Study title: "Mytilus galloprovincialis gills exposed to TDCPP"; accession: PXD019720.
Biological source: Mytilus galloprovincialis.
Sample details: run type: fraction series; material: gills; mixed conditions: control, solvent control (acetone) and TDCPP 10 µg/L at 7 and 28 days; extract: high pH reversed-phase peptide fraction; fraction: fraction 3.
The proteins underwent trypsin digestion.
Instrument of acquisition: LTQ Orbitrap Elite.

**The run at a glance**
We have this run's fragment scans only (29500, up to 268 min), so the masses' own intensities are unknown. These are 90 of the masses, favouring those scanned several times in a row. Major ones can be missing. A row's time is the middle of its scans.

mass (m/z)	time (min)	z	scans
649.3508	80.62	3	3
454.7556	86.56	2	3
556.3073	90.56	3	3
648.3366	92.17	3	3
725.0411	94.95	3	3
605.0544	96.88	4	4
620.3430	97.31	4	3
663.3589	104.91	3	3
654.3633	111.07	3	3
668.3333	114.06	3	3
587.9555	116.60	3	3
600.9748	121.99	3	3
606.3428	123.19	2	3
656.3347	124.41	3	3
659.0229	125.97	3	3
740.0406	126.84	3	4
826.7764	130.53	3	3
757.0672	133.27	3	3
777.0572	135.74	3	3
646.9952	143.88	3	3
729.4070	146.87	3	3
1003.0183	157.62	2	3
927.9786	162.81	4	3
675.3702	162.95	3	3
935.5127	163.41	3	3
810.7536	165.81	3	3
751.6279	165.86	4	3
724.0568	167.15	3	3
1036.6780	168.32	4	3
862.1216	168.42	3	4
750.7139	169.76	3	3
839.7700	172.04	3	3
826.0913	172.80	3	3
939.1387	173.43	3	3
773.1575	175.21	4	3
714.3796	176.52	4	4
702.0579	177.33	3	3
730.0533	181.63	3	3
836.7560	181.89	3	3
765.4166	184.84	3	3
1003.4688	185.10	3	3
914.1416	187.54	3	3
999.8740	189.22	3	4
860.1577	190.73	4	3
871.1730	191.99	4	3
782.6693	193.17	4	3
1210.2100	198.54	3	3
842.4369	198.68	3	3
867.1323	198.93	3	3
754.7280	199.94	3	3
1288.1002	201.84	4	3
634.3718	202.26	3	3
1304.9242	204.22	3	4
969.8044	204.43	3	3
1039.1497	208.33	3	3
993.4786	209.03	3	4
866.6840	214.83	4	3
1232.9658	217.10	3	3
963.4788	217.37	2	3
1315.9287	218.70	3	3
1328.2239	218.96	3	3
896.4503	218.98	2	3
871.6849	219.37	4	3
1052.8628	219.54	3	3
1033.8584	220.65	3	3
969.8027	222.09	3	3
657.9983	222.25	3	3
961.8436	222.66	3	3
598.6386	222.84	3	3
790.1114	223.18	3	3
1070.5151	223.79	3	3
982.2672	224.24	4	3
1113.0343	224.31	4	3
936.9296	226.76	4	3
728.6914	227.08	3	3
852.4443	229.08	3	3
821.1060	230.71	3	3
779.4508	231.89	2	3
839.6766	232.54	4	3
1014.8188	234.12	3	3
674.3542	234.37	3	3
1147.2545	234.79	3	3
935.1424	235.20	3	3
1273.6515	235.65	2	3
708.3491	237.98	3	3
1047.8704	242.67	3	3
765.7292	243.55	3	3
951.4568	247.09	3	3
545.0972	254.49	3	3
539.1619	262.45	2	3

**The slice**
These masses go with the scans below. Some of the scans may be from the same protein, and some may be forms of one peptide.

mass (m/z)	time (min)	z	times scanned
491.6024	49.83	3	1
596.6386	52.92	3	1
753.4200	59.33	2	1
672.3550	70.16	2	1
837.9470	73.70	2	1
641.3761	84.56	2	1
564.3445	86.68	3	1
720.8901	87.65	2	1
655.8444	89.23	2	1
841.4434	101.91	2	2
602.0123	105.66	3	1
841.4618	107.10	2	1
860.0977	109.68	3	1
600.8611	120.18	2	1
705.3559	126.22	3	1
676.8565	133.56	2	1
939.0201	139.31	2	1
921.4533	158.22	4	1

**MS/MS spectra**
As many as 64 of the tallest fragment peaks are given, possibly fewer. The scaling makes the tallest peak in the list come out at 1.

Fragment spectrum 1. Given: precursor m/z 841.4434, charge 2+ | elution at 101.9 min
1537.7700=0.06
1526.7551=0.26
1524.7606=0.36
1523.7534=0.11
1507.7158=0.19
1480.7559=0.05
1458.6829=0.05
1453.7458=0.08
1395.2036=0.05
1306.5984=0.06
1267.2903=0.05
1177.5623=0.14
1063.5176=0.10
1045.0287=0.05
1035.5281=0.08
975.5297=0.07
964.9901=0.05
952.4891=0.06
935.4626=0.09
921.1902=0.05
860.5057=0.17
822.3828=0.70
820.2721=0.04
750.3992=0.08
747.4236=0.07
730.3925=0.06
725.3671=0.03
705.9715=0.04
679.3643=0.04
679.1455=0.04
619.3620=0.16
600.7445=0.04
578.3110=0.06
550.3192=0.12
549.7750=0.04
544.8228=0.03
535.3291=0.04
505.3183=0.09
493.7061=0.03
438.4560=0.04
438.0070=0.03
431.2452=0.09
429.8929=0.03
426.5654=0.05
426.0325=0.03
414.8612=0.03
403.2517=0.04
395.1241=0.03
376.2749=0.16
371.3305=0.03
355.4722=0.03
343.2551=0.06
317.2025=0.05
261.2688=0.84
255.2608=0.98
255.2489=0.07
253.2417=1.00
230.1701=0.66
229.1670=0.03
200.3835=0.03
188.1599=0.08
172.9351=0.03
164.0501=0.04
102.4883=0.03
Fragment assignments: y1 = 376.27, y2 = 505.32, y3 = 619.36, y4 = 747.42, y5 = 860.51, y6 = 975.53, b1 = 317.20, b2 = 431.25, b3 = 578.31, b5 = 822.38, b6 = 935.46, b7 = 1063.52, b8 = 1177.56, b9 = 1306.60, y4-NH3 = 730.39, a2 = 403.25, a3 = 550.32, a7 = 1035.53, tag ion = 230.17
Possible peptides: {"[TMT6plex]-SNFEDLQNEK[TMT6plex]": "secure, 99%"}

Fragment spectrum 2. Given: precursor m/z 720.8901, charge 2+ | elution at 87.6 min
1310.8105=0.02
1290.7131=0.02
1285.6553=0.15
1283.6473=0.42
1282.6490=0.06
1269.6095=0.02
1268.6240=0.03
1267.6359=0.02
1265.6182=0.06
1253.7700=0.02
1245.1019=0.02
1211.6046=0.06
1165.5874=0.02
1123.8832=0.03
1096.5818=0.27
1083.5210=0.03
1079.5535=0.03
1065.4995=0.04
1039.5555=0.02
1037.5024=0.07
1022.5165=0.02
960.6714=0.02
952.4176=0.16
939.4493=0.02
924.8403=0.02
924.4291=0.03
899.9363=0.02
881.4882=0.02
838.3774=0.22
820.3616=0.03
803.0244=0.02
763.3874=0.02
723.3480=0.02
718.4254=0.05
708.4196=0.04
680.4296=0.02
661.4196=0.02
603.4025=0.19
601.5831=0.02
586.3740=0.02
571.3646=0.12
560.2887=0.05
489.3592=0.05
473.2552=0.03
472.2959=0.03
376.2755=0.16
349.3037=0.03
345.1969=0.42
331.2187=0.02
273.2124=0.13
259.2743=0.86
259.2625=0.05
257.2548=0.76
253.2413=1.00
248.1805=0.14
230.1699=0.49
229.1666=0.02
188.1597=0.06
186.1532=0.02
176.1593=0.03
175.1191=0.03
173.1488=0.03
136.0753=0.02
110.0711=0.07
Fragment assignments: y1 = 376.28, y2 = 489.36, y3 = 603.40, y4 = 718.43, y5 = 881.49, y7 = 1039.56, y8 = 1096.58, b1 = 345.20, b3 = 473.26, b4 = 560.29, b5 = 723.35, b6 = 838.38, b7 = 952.42, b8 = 1065.50, y3-NH3 = 586.37, y8-NH3 = 1079.55, b6-H2O = 820.36, a7 = 924.43, a8 = 1037.50, imm. Y = 136.08, tag ion = 230.17
Possible peptides: {"[TMT6plex]-N[Deamidated]GASYDNIK[TMT6plex]": "secure, 99%"}

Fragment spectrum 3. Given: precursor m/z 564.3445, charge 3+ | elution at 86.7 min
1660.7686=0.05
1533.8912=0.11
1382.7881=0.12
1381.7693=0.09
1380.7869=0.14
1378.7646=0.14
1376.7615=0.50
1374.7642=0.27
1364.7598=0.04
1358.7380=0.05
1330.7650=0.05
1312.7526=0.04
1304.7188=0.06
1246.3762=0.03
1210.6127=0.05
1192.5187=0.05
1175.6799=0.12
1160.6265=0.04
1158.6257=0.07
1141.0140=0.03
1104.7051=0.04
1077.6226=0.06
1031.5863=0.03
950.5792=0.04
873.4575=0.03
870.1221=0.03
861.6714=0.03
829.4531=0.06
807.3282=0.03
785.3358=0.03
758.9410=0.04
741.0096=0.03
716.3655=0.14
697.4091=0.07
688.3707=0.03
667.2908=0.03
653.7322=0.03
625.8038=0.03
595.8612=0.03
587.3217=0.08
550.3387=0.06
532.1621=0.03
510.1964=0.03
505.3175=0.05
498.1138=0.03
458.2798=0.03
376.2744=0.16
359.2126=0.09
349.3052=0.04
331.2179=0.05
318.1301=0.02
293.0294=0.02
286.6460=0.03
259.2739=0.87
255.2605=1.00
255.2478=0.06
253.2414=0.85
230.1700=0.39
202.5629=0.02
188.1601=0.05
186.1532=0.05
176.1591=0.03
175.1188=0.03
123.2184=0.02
Fragment assignments: y1 = 376.27, y2 = 505.32, y5 = 1104.71, b1 = 359.21, b2 = 458.28, b3 = 587.32, b4 = 716.37, b5 = 829.45, a1 = 331.22, a4 = 688.37, tag ion = 230.17
Possible peptides: {"[TMT6plex]-EVEELK[TMT6plex]EK[TMT6plex]": "probable, 90%"}

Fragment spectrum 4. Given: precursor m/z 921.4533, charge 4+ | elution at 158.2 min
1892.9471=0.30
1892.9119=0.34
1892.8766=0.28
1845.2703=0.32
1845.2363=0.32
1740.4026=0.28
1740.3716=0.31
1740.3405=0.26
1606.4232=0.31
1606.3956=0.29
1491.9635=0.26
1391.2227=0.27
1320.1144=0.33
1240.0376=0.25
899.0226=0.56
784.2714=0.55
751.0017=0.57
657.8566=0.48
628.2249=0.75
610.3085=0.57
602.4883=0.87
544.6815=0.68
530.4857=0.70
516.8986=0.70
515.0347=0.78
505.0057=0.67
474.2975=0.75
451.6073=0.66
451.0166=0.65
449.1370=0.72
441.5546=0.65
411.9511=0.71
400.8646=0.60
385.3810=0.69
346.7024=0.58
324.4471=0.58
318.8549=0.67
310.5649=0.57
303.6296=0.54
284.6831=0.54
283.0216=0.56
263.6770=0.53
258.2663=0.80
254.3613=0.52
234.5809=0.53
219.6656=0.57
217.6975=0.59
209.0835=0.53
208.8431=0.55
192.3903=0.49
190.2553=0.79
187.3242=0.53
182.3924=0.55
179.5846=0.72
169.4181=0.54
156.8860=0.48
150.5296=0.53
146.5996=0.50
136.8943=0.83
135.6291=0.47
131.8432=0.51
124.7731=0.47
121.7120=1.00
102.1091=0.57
Fragment assignments: no ion series assigned
Possible peptides: unidentified

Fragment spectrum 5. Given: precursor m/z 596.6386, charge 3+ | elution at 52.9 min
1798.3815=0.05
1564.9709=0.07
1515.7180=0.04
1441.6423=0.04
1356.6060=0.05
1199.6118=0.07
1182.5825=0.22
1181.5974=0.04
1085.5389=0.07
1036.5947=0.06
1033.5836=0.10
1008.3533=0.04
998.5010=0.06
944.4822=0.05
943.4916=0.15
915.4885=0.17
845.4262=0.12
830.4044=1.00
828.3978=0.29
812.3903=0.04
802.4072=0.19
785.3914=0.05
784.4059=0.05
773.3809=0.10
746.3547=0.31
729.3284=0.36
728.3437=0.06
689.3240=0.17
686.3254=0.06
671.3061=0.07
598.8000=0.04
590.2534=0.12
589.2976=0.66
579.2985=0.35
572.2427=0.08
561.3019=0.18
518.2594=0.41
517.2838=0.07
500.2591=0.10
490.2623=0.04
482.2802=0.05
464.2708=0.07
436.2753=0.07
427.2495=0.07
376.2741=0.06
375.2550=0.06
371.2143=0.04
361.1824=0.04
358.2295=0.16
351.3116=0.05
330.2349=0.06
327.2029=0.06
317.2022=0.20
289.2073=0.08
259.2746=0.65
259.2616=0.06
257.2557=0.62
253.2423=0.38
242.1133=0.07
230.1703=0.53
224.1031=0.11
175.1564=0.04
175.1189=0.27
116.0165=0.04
Fragment assignments: y1 = 175.12, y4 = 517.28, y7 = 746.35, y8 = 845.43, y12 = 1199.61, b1 = 358.23, b2 = 518.26, b3 = 589.30, b5 = 773.38, b6 = 830.40, b7 = 943.49, y3-NH3 = 371.21, y4-NH3 = 500.26, y7-H2O = 728.34, y7-NH3 = 729.33, y8-NH3 = 828.40, y10-NH3 = 998.50, y11-NH3 = 1085.54, y12-H2O = 1181.60, y12-NH3 = 1182.58, b6-H2O = 812.39, a1 = 330.23, a2 = 490.26, a3 = 561.30, a6 = 802.41, a7 = 915.49, internal PSG-H2O = 224.10, internal PSG = 242.11, internal GIVG = 327.20, tag ion = 230.17
Possible peptides: {"[TMT6plex]-QC[Carbamidomethyl]APSGIVGGDEGRR": "secure, 99%"}

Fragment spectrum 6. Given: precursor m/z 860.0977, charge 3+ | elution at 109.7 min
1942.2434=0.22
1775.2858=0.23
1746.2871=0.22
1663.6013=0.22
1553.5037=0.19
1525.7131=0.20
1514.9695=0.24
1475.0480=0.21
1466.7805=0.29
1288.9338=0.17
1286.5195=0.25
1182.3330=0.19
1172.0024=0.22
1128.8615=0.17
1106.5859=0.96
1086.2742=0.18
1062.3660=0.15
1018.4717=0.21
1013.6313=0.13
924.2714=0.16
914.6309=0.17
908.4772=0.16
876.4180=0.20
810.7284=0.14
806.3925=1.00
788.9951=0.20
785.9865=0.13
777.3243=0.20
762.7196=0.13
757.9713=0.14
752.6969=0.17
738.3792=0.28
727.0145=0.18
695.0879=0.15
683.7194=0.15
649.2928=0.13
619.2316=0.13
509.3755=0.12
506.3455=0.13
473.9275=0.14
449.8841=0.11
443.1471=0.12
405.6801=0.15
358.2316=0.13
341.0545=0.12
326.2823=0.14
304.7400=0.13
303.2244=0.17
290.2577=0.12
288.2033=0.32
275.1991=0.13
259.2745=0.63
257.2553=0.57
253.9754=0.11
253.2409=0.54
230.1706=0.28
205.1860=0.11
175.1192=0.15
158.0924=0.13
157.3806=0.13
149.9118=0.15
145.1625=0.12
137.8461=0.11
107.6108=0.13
Fragment assignments: y1 = 175.12, y2 = 288.20, y6 = 738.38, y8 = 908.48, y10 = 1106.59, b5 = 806.39, b7 = 1018.47, y1-NH3 = 158.09, a1 = 303.22, tag ion = 230.17
Possible peptides: {"[TMT6plex]-TVC[Carbamidomethyl]TDPDGSGPRPTGISYAELR": "probable, 90%"}

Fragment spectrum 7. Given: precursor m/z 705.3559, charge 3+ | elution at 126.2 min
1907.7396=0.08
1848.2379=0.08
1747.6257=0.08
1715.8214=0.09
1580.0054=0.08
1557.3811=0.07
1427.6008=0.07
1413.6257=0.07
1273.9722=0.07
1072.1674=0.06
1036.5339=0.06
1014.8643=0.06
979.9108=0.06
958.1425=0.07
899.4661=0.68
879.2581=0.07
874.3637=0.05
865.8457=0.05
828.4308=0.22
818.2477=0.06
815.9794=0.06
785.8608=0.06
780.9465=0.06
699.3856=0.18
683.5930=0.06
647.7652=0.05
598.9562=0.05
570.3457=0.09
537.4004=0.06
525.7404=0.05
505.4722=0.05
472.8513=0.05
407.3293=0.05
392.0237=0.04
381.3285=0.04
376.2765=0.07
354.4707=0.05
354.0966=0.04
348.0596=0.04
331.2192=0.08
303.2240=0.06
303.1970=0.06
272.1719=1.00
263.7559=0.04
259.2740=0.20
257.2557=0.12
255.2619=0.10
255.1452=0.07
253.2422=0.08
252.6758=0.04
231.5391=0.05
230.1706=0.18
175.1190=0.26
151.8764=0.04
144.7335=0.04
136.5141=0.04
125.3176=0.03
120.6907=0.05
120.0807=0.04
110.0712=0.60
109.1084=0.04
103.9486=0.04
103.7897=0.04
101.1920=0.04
Fragment assignments: y1 = 175.12, y2 = 272.17, b1 = 331.22, b4 = 570.35, b5 = 699.39, b6 = 828.43, b7 = 899.47, b8 = 1036.53, y2-NH3 = 255.15, a1 = 303.22, imm. H = 110.07, imm. F = 120.08, tag ion = 230.17
Possible peptides: {"[TMT6plex]-TPAAEEAHFQAMITDPR": "secure, 99%"}

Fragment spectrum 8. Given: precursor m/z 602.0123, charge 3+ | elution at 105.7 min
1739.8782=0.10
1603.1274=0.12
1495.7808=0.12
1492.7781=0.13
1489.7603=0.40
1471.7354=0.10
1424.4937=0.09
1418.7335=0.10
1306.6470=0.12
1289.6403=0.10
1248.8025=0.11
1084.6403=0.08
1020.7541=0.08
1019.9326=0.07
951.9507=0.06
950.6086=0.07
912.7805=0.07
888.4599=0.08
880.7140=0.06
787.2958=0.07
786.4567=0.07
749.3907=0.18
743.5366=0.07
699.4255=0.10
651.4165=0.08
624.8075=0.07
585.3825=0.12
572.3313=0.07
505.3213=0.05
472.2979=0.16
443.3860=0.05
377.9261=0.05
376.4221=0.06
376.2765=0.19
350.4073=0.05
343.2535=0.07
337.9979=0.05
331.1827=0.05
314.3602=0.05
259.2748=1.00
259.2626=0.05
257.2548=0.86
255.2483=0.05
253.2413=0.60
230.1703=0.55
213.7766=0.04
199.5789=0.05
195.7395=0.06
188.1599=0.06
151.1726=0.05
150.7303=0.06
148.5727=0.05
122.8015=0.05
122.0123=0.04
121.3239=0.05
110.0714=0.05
Fragment assignments: y1 = 376.28, y2 = 505.32, y4 = 749.39, b1 = 343.25, b2 = 472.30, b3 = 585.38, b4 = 699.43, b5 = 786.46, y5-NH3 = 888.46, tag ion = 230.17
Possible peptides: {"[TMT6plex]-IELNSLRDEEK[TMT6plex]": "probable, 90%"}

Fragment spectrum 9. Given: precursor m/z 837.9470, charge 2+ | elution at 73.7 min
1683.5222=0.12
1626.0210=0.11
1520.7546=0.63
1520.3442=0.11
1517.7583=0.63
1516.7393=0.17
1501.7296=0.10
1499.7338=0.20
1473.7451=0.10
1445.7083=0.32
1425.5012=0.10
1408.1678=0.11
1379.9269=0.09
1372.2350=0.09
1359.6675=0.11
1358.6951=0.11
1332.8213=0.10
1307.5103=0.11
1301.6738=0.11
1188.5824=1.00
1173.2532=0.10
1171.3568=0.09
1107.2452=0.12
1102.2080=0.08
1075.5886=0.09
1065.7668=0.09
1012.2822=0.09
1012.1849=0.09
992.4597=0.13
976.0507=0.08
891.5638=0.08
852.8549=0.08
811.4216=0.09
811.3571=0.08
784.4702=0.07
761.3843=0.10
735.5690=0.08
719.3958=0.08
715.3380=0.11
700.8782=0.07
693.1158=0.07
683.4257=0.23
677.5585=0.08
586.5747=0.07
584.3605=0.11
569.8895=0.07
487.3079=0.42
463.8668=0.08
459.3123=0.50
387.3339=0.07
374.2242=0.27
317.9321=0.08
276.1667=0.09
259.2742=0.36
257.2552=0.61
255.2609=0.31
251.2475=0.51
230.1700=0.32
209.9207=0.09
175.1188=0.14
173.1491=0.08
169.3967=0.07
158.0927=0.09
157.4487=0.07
Fragment assignments: y1 = 175.12, y2 = 276.17, y8 = 992.46, y10 = 1188.58, y11 = 1301.67, y12 = 1358.70, b2 = 374.22, b3 = 487.31, b4 = 584.36, b5 = 683.43, b6 = 784.47, y1-NH3 = 158.09, a3 = 459.31, tag ion = 230.17
Possible peptides: {"[TMT6plex]-SGLPVTTQQEETR": "secure, 99%"}

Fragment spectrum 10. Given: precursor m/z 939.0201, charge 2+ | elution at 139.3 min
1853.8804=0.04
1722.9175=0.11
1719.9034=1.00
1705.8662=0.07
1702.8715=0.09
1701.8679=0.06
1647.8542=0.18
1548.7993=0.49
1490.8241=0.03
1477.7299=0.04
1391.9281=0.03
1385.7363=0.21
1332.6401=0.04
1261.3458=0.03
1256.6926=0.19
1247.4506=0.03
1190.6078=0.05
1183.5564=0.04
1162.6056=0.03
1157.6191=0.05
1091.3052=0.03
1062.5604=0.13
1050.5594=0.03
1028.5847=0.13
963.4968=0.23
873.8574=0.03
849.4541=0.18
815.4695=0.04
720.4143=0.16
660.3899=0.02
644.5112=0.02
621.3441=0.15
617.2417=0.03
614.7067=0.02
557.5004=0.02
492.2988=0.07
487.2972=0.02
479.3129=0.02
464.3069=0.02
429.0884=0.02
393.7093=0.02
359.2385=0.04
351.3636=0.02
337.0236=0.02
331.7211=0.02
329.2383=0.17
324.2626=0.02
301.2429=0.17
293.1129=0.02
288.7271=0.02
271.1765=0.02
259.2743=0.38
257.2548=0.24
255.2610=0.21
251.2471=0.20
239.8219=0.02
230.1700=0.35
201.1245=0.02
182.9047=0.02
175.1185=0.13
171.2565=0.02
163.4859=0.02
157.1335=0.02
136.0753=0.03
Fragment assignments: y1 = 175.12, y3 = 359.24, y4 = 487.30, y7 = 815.47, y9 = 1028.58, y10 = 1157.62, y11 = 1256.69, y12 = 1385.74, y13 = 1548.80, b1 = 329.24, b2 = 492.30, b3 = 621.34, b4 = 720.41, b5 = 849.45, b6 = 963.50, b7 = 1062.56, y2-NH3 = 271.18, a1 = 301.24, a2 = 464.31, internal SL = 201.12, internal YE = 293.11, imm. Y = 136.08, tag ion = 230.17
Possible peptides: {"[TMT6plex]-VYEVENVQSLQAIR": "secure, 99%"}

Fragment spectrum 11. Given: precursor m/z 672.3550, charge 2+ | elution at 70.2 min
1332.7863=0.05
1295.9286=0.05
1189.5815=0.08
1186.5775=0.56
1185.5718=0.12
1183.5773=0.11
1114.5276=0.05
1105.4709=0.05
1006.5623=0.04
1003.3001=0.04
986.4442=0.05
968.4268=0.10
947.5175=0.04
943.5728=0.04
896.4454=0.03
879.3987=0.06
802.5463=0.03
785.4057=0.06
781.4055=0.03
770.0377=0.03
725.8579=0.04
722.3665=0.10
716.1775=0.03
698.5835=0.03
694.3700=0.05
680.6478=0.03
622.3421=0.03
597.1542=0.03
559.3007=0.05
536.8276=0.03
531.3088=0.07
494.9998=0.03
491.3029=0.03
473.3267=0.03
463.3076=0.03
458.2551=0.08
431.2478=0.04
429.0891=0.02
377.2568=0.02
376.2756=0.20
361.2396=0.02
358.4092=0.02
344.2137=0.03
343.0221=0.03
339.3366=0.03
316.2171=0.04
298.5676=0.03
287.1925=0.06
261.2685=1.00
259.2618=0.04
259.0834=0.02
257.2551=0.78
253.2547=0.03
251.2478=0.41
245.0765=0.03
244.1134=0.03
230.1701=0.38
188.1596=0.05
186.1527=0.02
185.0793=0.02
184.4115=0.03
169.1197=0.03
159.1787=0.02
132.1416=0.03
Fragment assignments: y1 = 376.28, y2 = 491.30, y3 = 622.34, y4 = 785.41, b1 = 287.19, b2 = 344.21, b3 = 458.26, b4 = 559.30, b5 = 722.37, b7 = 968.43, a2 = 316.22, a4 = 531.31, a5 = 694.37, tag ion = 230.17
Possible peptides: {"[TMT6plex]-GGNTYMDK[TMT6plex]": "probable, 90%"}

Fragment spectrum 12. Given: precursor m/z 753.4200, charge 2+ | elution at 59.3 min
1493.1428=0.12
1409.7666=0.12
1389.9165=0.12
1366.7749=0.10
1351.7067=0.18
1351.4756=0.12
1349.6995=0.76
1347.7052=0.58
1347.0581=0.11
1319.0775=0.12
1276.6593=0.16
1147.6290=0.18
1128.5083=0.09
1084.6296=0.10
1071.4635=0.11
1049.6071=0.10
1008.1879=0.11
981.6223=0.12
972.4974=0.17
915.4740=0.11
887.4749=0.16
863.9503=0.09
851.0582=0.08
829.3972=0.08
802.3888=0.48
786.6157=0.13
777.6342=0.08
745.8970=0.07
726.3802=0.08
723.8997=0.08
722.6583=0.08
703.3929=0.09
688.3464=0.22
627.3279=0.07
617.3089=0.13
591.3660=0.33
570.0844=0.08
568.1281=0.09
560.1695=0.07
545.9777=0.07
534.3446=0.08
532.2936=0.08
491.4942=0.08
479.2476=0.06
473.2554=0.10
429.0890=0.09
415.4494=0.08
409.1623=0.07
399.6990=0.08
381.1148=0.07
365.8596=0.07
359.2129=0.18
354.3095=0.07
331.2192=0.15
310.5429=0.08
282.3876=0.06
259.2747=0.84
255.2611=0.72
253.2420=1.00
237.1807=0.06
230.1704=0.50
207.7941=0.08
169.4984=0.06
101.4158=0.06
Fragment assignments: y3 = 534.34, y4 = 591.37, y10 = 1147.63, b1 = 359.21, b2 = 473.26, b4 = 617.31, b5 = 688.35, b6 = 802.39, b7 = 915.47, b8 = 972.50, a1 = 331.22, a3 = 532.29, a7 = 887.47, tag ion = 230.17
Possible peptides: {"[TMT6plex]-ENSGANIGASK[TMT6plex]": "secure, 99%"}

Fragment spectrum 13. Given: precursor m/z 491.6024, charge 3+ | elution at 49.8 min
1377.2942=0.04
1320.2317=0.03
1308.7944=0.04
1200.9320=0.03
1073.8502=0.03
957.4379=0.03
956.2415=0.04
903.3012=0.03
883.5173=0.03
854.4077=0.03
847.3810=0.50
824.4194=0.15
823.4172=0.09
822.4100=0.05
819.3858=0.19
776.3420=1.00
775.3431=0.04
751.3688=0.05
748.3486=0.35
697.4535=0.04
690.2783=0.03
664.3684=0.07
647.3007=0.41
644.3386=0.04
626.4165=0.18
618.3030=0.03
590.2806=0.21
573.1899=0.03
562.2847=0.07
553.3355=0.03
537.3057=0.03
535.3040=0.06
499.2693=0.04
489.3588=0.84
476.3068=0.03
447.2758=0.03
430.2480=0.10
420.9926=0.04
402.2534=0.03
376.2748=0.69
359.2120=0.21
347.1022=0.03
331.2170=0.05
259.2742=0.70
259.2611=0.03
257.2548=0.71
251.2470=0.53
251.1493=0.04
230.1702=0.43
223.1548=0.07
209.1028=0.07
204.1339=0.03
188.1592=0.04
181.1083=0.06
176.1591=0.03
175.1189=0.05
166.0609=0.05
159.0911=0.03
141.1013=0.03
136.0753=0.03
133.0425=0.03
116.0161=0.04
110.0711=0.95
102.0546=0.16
Fragment assignments: y1 = 376.27, y2 = 489.36, y3 = 626.42, y4 = 697.45, y6 = 883.52, b1 = 359.21, b2 = 430.25, b3 = 590.28, b4 = 647.30, b5 = 776.34, b6 = 847.38, a1 = 331.22, a2 = 402.25, a3 = 562.28, a5 = 748.35, a6 = 819.39, internal AH-CO = 181.11, internal AH = 209.10, internal HL-CO = 223.15, internal HL = 251.15, internal C[Carbamidomethyl]GE = 347.10, imm. E = 102.05, imm. H = 110.07, imm. C(cam) = 133.04, tag ion = 230.17
Possible peptides: {"[TMT6plex]-EAC[Carbamidomethyl]GEAHLK[TMT6plex]": "secure, 99%"}

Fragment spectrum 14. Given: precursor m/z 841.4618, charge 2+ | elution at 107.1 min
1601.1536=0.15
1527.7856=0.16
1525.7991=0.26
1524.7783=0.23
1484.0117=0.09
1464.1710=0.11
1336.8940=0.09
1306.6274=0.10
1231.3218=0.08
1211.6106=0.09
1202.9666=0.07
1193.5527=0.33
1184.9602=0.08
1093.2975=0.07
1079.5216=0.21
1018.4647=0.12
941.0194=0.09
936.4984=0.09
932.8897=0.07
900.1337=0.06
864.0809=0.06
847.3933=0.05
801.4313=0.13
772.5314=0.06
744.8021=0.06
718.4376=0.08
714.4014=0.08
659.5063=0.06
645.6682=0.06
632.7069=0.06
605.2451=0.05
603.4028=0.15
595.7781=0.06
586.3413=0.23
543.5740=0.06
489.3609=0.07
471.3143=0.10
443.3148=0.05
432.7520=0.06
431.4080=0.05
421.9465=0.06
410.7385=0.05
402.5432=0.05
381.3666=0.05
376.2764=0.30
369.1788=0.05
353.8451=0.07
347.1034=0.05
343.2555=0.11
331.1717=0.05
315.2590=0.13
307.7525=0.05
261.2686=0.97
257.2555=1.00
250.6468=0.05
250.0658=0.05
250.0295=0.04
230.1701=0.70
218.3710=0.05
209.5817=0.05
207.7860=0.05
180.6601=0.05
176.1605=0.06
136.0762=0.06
Against scan 2, this peptide measures about 241.14 Da heavier. Recurring here: that scan's y1, y2, y3 and y4. Shifted by that mass: that scan's b1 to 586.34 (b3 here), b3 to 714.40 (b5 here), b4 to 801.43 (b6 here), b6 to 1079.52 (b8 here), b7 to 1193.55 (b9 here).
Fragment assignments: y1 = 376.28, y2 = 489.36, y3 = 603.40, y4 = 718.44, y9 = 1211.61, b1 = 343.26, b2 = 471.31, b3 = 586.34, b5 = 714.40, b6 = 801.43, b8 = 1079.52, b9 = 1193.55, a1 = 315.26, a2 = 443.31, imm. Y = 136.08, tag ion = 230.17
Possible peptides: {"[TMT6plex]-LQN[Deamidated]GASYDNIK[TMT6plex]": "secure, 99%"}

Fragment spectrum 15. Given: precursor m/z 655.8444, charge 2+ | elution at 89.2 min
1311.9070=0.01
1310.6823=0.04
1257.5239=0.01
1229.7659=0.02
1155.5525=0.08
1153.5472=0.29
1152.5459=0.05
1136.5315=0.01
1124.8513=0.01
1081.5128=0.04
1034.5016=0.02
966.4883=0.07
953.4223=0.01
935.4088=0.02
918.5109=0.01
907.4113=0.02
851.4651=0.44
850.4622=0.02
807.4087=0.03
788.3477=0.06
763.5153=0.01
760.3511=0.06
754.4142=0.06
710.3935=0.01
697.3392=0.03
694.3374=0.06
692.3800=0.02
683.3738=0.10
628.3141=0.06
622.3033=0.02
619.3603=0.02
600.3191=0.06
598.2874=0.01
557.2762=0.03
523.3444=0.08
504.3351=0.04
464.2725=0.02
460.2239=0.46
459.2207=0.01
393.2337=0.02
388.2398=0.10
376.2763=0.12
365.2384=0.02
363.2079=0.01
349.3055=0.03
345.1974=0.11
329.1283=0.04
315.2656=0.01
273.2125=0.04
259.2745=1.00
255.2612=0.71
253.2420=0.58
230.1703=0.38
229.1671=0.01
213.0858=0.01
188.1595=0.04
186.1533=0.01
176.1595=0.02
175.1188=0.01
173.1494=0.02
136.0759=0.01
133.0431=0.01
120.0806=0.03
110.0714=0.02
Fragment assignments: y1 = 376.28, y2 = 523.34, y3 = 683.37, y4 = 754.41, y5 = 851.47, y6 = 966.49, b1 = 345.20, b2 = 460.22, b3 = 557.28, b4 = 628.31, b5 = 788.35, b6 = 935.41, a4 = 600.32, a5 = 760.35, prec = 1310.68, internal PAC[Carbamidomethyl] = 329.13, imm. F = 120.08, imm. C(cam) = 133.04, tag ion = 230.17
Possible peptides: {"[TMT6plex]-DDPAC[Carbamidomethyl]FK[TMT6plex]": "secure, 99%"}

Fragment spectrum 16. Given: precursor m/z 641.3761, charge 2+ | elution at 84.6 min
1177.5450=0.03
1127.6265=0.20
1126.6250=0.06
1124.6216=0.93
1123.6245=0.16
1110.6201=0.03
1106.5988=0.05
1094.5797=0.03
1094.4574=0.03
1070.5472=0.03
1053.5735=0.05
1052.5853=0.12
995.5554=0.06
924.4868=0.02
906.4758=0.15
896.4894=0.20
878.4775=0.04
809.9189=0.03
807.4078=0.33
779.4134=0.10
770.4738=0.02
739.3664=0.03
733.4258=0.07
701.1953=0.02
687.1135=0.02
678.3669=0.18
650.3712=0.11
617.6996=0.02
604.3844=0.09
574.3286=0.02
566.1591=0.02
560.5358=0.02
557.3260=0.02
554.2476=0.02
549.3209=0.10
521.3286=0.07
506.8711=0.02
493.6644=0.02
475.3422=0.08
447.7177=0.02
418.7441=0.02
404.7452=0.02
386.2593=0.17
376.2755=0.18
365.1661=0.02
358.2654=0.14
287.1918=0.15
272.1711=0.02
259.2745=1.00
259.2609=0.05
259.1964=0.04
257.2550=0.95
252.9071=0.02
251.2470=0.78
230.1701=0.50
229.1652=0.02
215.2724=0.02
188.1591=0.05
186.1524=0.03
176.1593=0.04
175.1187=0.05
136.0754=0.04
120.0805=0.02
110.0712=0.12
Fragment assignments: y1 = 376.28, y2 = 475.34, y3 = 604.38, y4 = 733.43, y5 = 896.49, y6 = 995.56, b1 = 287.19, b2 = 386.26, b3 = 549.32, b4 = 678.37, b5 = 807.41, b6 = 906.48, y5-H2O = 878.48, a1 = 259.20, a2 = 358.27, a3 = 521.33, a4 = 650.37, a5 = 779.41, imm. Y = 136.08, tag ion = 230.17
Possible peptides: {"[TMT6plex]-GVYEEVK[TMT6plex]": "secure, 99%"}

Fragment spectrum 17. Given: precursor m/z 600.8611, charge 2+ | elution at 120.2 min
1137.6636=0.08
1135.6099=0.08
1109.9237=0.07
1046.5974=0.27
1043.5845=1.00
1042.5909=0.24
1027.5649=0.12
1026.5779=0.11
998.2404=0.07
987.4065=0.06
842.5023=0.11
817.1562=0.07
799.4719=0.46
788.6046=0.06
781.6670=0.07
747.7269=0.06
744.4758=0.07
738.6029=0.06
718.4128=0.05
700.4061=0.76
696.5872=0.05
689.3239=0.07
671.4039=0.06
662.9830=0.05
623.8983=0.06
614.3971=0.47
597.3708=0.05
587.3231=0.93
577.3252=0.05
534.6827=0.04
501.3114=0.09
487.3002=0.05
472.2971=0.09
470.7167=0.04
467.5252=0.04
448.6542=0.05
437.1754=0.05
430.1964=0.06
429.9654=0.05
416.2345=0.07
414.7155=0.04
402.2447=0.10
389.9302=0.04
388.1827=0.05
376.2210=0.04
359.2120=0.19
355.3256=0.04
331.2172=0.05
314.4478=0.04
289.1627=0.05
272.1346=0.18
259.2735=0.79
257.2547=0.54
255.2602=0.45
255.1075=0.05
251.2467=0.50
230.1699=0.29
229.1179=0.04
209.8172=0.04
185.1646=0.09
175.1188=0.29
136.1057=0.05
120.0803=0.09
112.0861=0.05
Fragment assignments: y1 = 175.12, y2 = 289.16, y3 = 402.24, y4 = 501.31, y5 = 614.40, y7 = 842.50, b1 = 359.21, b2 = 472.30, b3 = 587.32, b4 = 700.41, b5 = 799.47, y2-NH3 = 272.13, y5-NH3 = 597.37, a1 = 331.22, imm. R-NH3 = 112.09, tag ion = 230.17
Possible peptides: {"[TMT6plex]-EIDIVINR": "secure, 99%"}

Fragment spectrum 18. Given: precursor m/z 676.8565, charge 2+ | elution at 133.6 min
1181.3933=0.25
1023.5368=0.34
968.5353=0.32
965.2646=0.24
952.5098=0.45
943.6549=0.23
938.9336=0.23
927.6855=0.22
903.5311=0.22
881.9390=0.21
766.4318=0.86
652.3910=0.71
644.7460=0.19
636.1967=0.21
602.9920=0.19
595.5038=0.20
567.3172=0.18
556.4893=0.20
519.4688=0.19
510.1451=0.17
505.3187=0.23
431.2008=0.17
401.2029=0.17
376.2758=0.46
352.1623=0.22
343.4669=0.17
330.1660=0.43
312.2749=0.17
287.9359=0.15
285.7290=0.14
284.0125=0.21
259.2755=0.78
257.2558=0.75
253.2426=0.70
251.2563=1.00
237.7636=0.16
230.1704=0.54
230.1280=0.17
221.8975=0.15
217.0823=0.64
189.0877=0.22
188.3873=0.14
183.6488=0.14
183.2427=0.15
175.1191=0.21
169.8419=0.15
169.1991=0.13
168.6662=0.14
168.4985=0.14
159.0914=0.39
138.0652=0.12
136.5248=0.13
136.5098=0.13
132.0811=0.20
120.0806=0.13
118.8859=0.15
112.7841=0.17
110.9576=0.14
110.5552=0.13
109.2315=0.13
Fragment assignments: y1 = 376.28, y2 = 505.32, y3 = 652.39, y4 = 766.43, y5 = 952.51, b2 = 217.08, b3 = 330.17, b4 = 401.20, a2 = 189.09, imm. F = 120.08, imm. W = 159.09, tag ion = 230.17
Possible peptides: {"TDIAWNFEK[TMT6plex]": "secure, 99%"}

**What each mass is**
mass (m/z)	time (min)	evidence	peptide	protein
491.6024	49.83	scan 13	[TMT6plex]-EAC[Carbamidomethyl]GEAHLK[TMT6plex]	Deoxyribose-phosphate aldolase (A0A8B6D0R4)
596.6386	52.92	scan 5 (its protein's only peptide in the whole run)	[TMT6plex]-QC[Carbamidomethyl]APSGIVGGDEGRR	Protein sleepless (A0A409V6U4) (rests on one peptide)
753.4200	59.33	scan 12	[TMT6plex]-ENSGANIGASK[TMT6plex]	Sperm microtubule inner protein 1 C-terminal domain-containing protein (A0A8B6G6D6)
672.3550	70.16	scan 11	[TMT6plex]-GGNTYMDK[TMT6plex]	VWFA domain-containing protein (A0A8B6ELM7)
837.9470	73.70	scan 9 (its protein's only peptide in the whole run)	[TMT6plex]-SGLPVTTQQEETR	calcium/calmodulin-dependent protein kinase (A0A8B6CT41) (rests on one peptide)
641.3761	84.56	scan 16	[TMT6plex]-GVYEEVK[TMT6plex]	Deoxyribose-phosphate aldolase (A0A8B6D0R4)
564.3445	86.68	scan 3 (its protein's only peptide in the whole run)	[TMT6plex]-EVEELK[TMT6plex]EK[TMT6plex]	Coiled-coil domain-containing protein 39 (A0A8B6DXB5) (rests on one peptide)
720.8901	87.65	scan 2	[TMT6plex]-N[Deamidated]GASYDNIK[TMT6plex]	Glyceraldehyde-3-phosphate dehydrogenase (A0A8B6DZ81)
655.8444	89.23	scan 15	[TMT6plex]-DDPAC[Carbamidomethyl]FK[TMT6plex]	VWFA domain-containing protein (A0A8B6ELM7)
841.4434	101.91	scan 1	[TMT6plex]-SNFEDLQNEK[TMT6plex]	Sperm microtubule inner protein 1 C-terminal domain-containing protein (A0A8B6G6D6)
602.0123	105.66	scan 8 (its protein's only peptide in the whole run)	[TMT6plex]-IELNSLRDEEK[TMT6plex]	Epidermal growth factor receptor substrate 15-like 1 (A0A8B6GDC4) (rests on one peptide)
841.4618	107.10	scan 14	[TMT6plex]-LQN[Deamidated]GASYDNIK[TMT6plex]	Glyceraldehyde-3-phosphate dehydrogenase (A0A8B6DZ81)
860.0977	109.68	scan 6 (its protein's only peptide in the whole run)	[TMT6plex]-TVC[Carbamidomethyl]TDPDGSGPRPTGISYAELR	E3 ubiquitin-protein ligase CBL (A0A8B6DER6) (rests on one peptide)
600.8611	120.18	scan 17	[TMT6plex]-EIDIVINR	Deoxyribose-phosphate aldolase (A0A8B6D0R4)
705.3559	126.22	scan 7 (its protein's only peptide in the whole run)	[TMT6plex]-TPAAEEAHFQAMITDPR	Tripartite motif-containing protein 2/3 (A0A8B6E6E7) (rests on one peptide)
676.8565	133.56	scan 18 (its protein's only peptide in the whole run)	TDIAWNFEK[TMT6plex]	Glutathione peroxidase (F1DRM2) (rests on one peptide)
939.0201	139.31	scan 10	[TMT6plex]-VYEVENVQSLQAIR	VWFA domain-containing protein (A0A8B6ELM7)
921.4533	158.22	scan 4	not assigned	-

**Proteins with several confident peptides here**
- Scans 1 and 12: 2 peptides of Sperm microtubule inner protein 1 C-terminal domain-containing protein (MGAL_10B024071, A0A8B6G6D6). These scans cover residues 35-45 and 82-91 of its 193 residues.
- Scans 2 and 14: 2 peptides of Glyceraldehyde-3-phosphate dehydrogenase (MGAL_10B004219, A0A8B6DZ81). These scans cover residues 247-257 of its 335 residues.
- Scans 10, 11 and 15: 3 peptides of VWFA domain-containing protein (MGAL_10B003084, A0A8B6ELM7). These scans cover residues 220-226, 308-315 and 391-404 of its 599 residues.
- Scans 13, 16 and 17: 3 peptides of Deoxyribose-phosphate aldolase (MGAL_10B078302, A0A8B6D0R4). These scans cover residues 164-171, 181-187 and 191-199 of its 329 residues.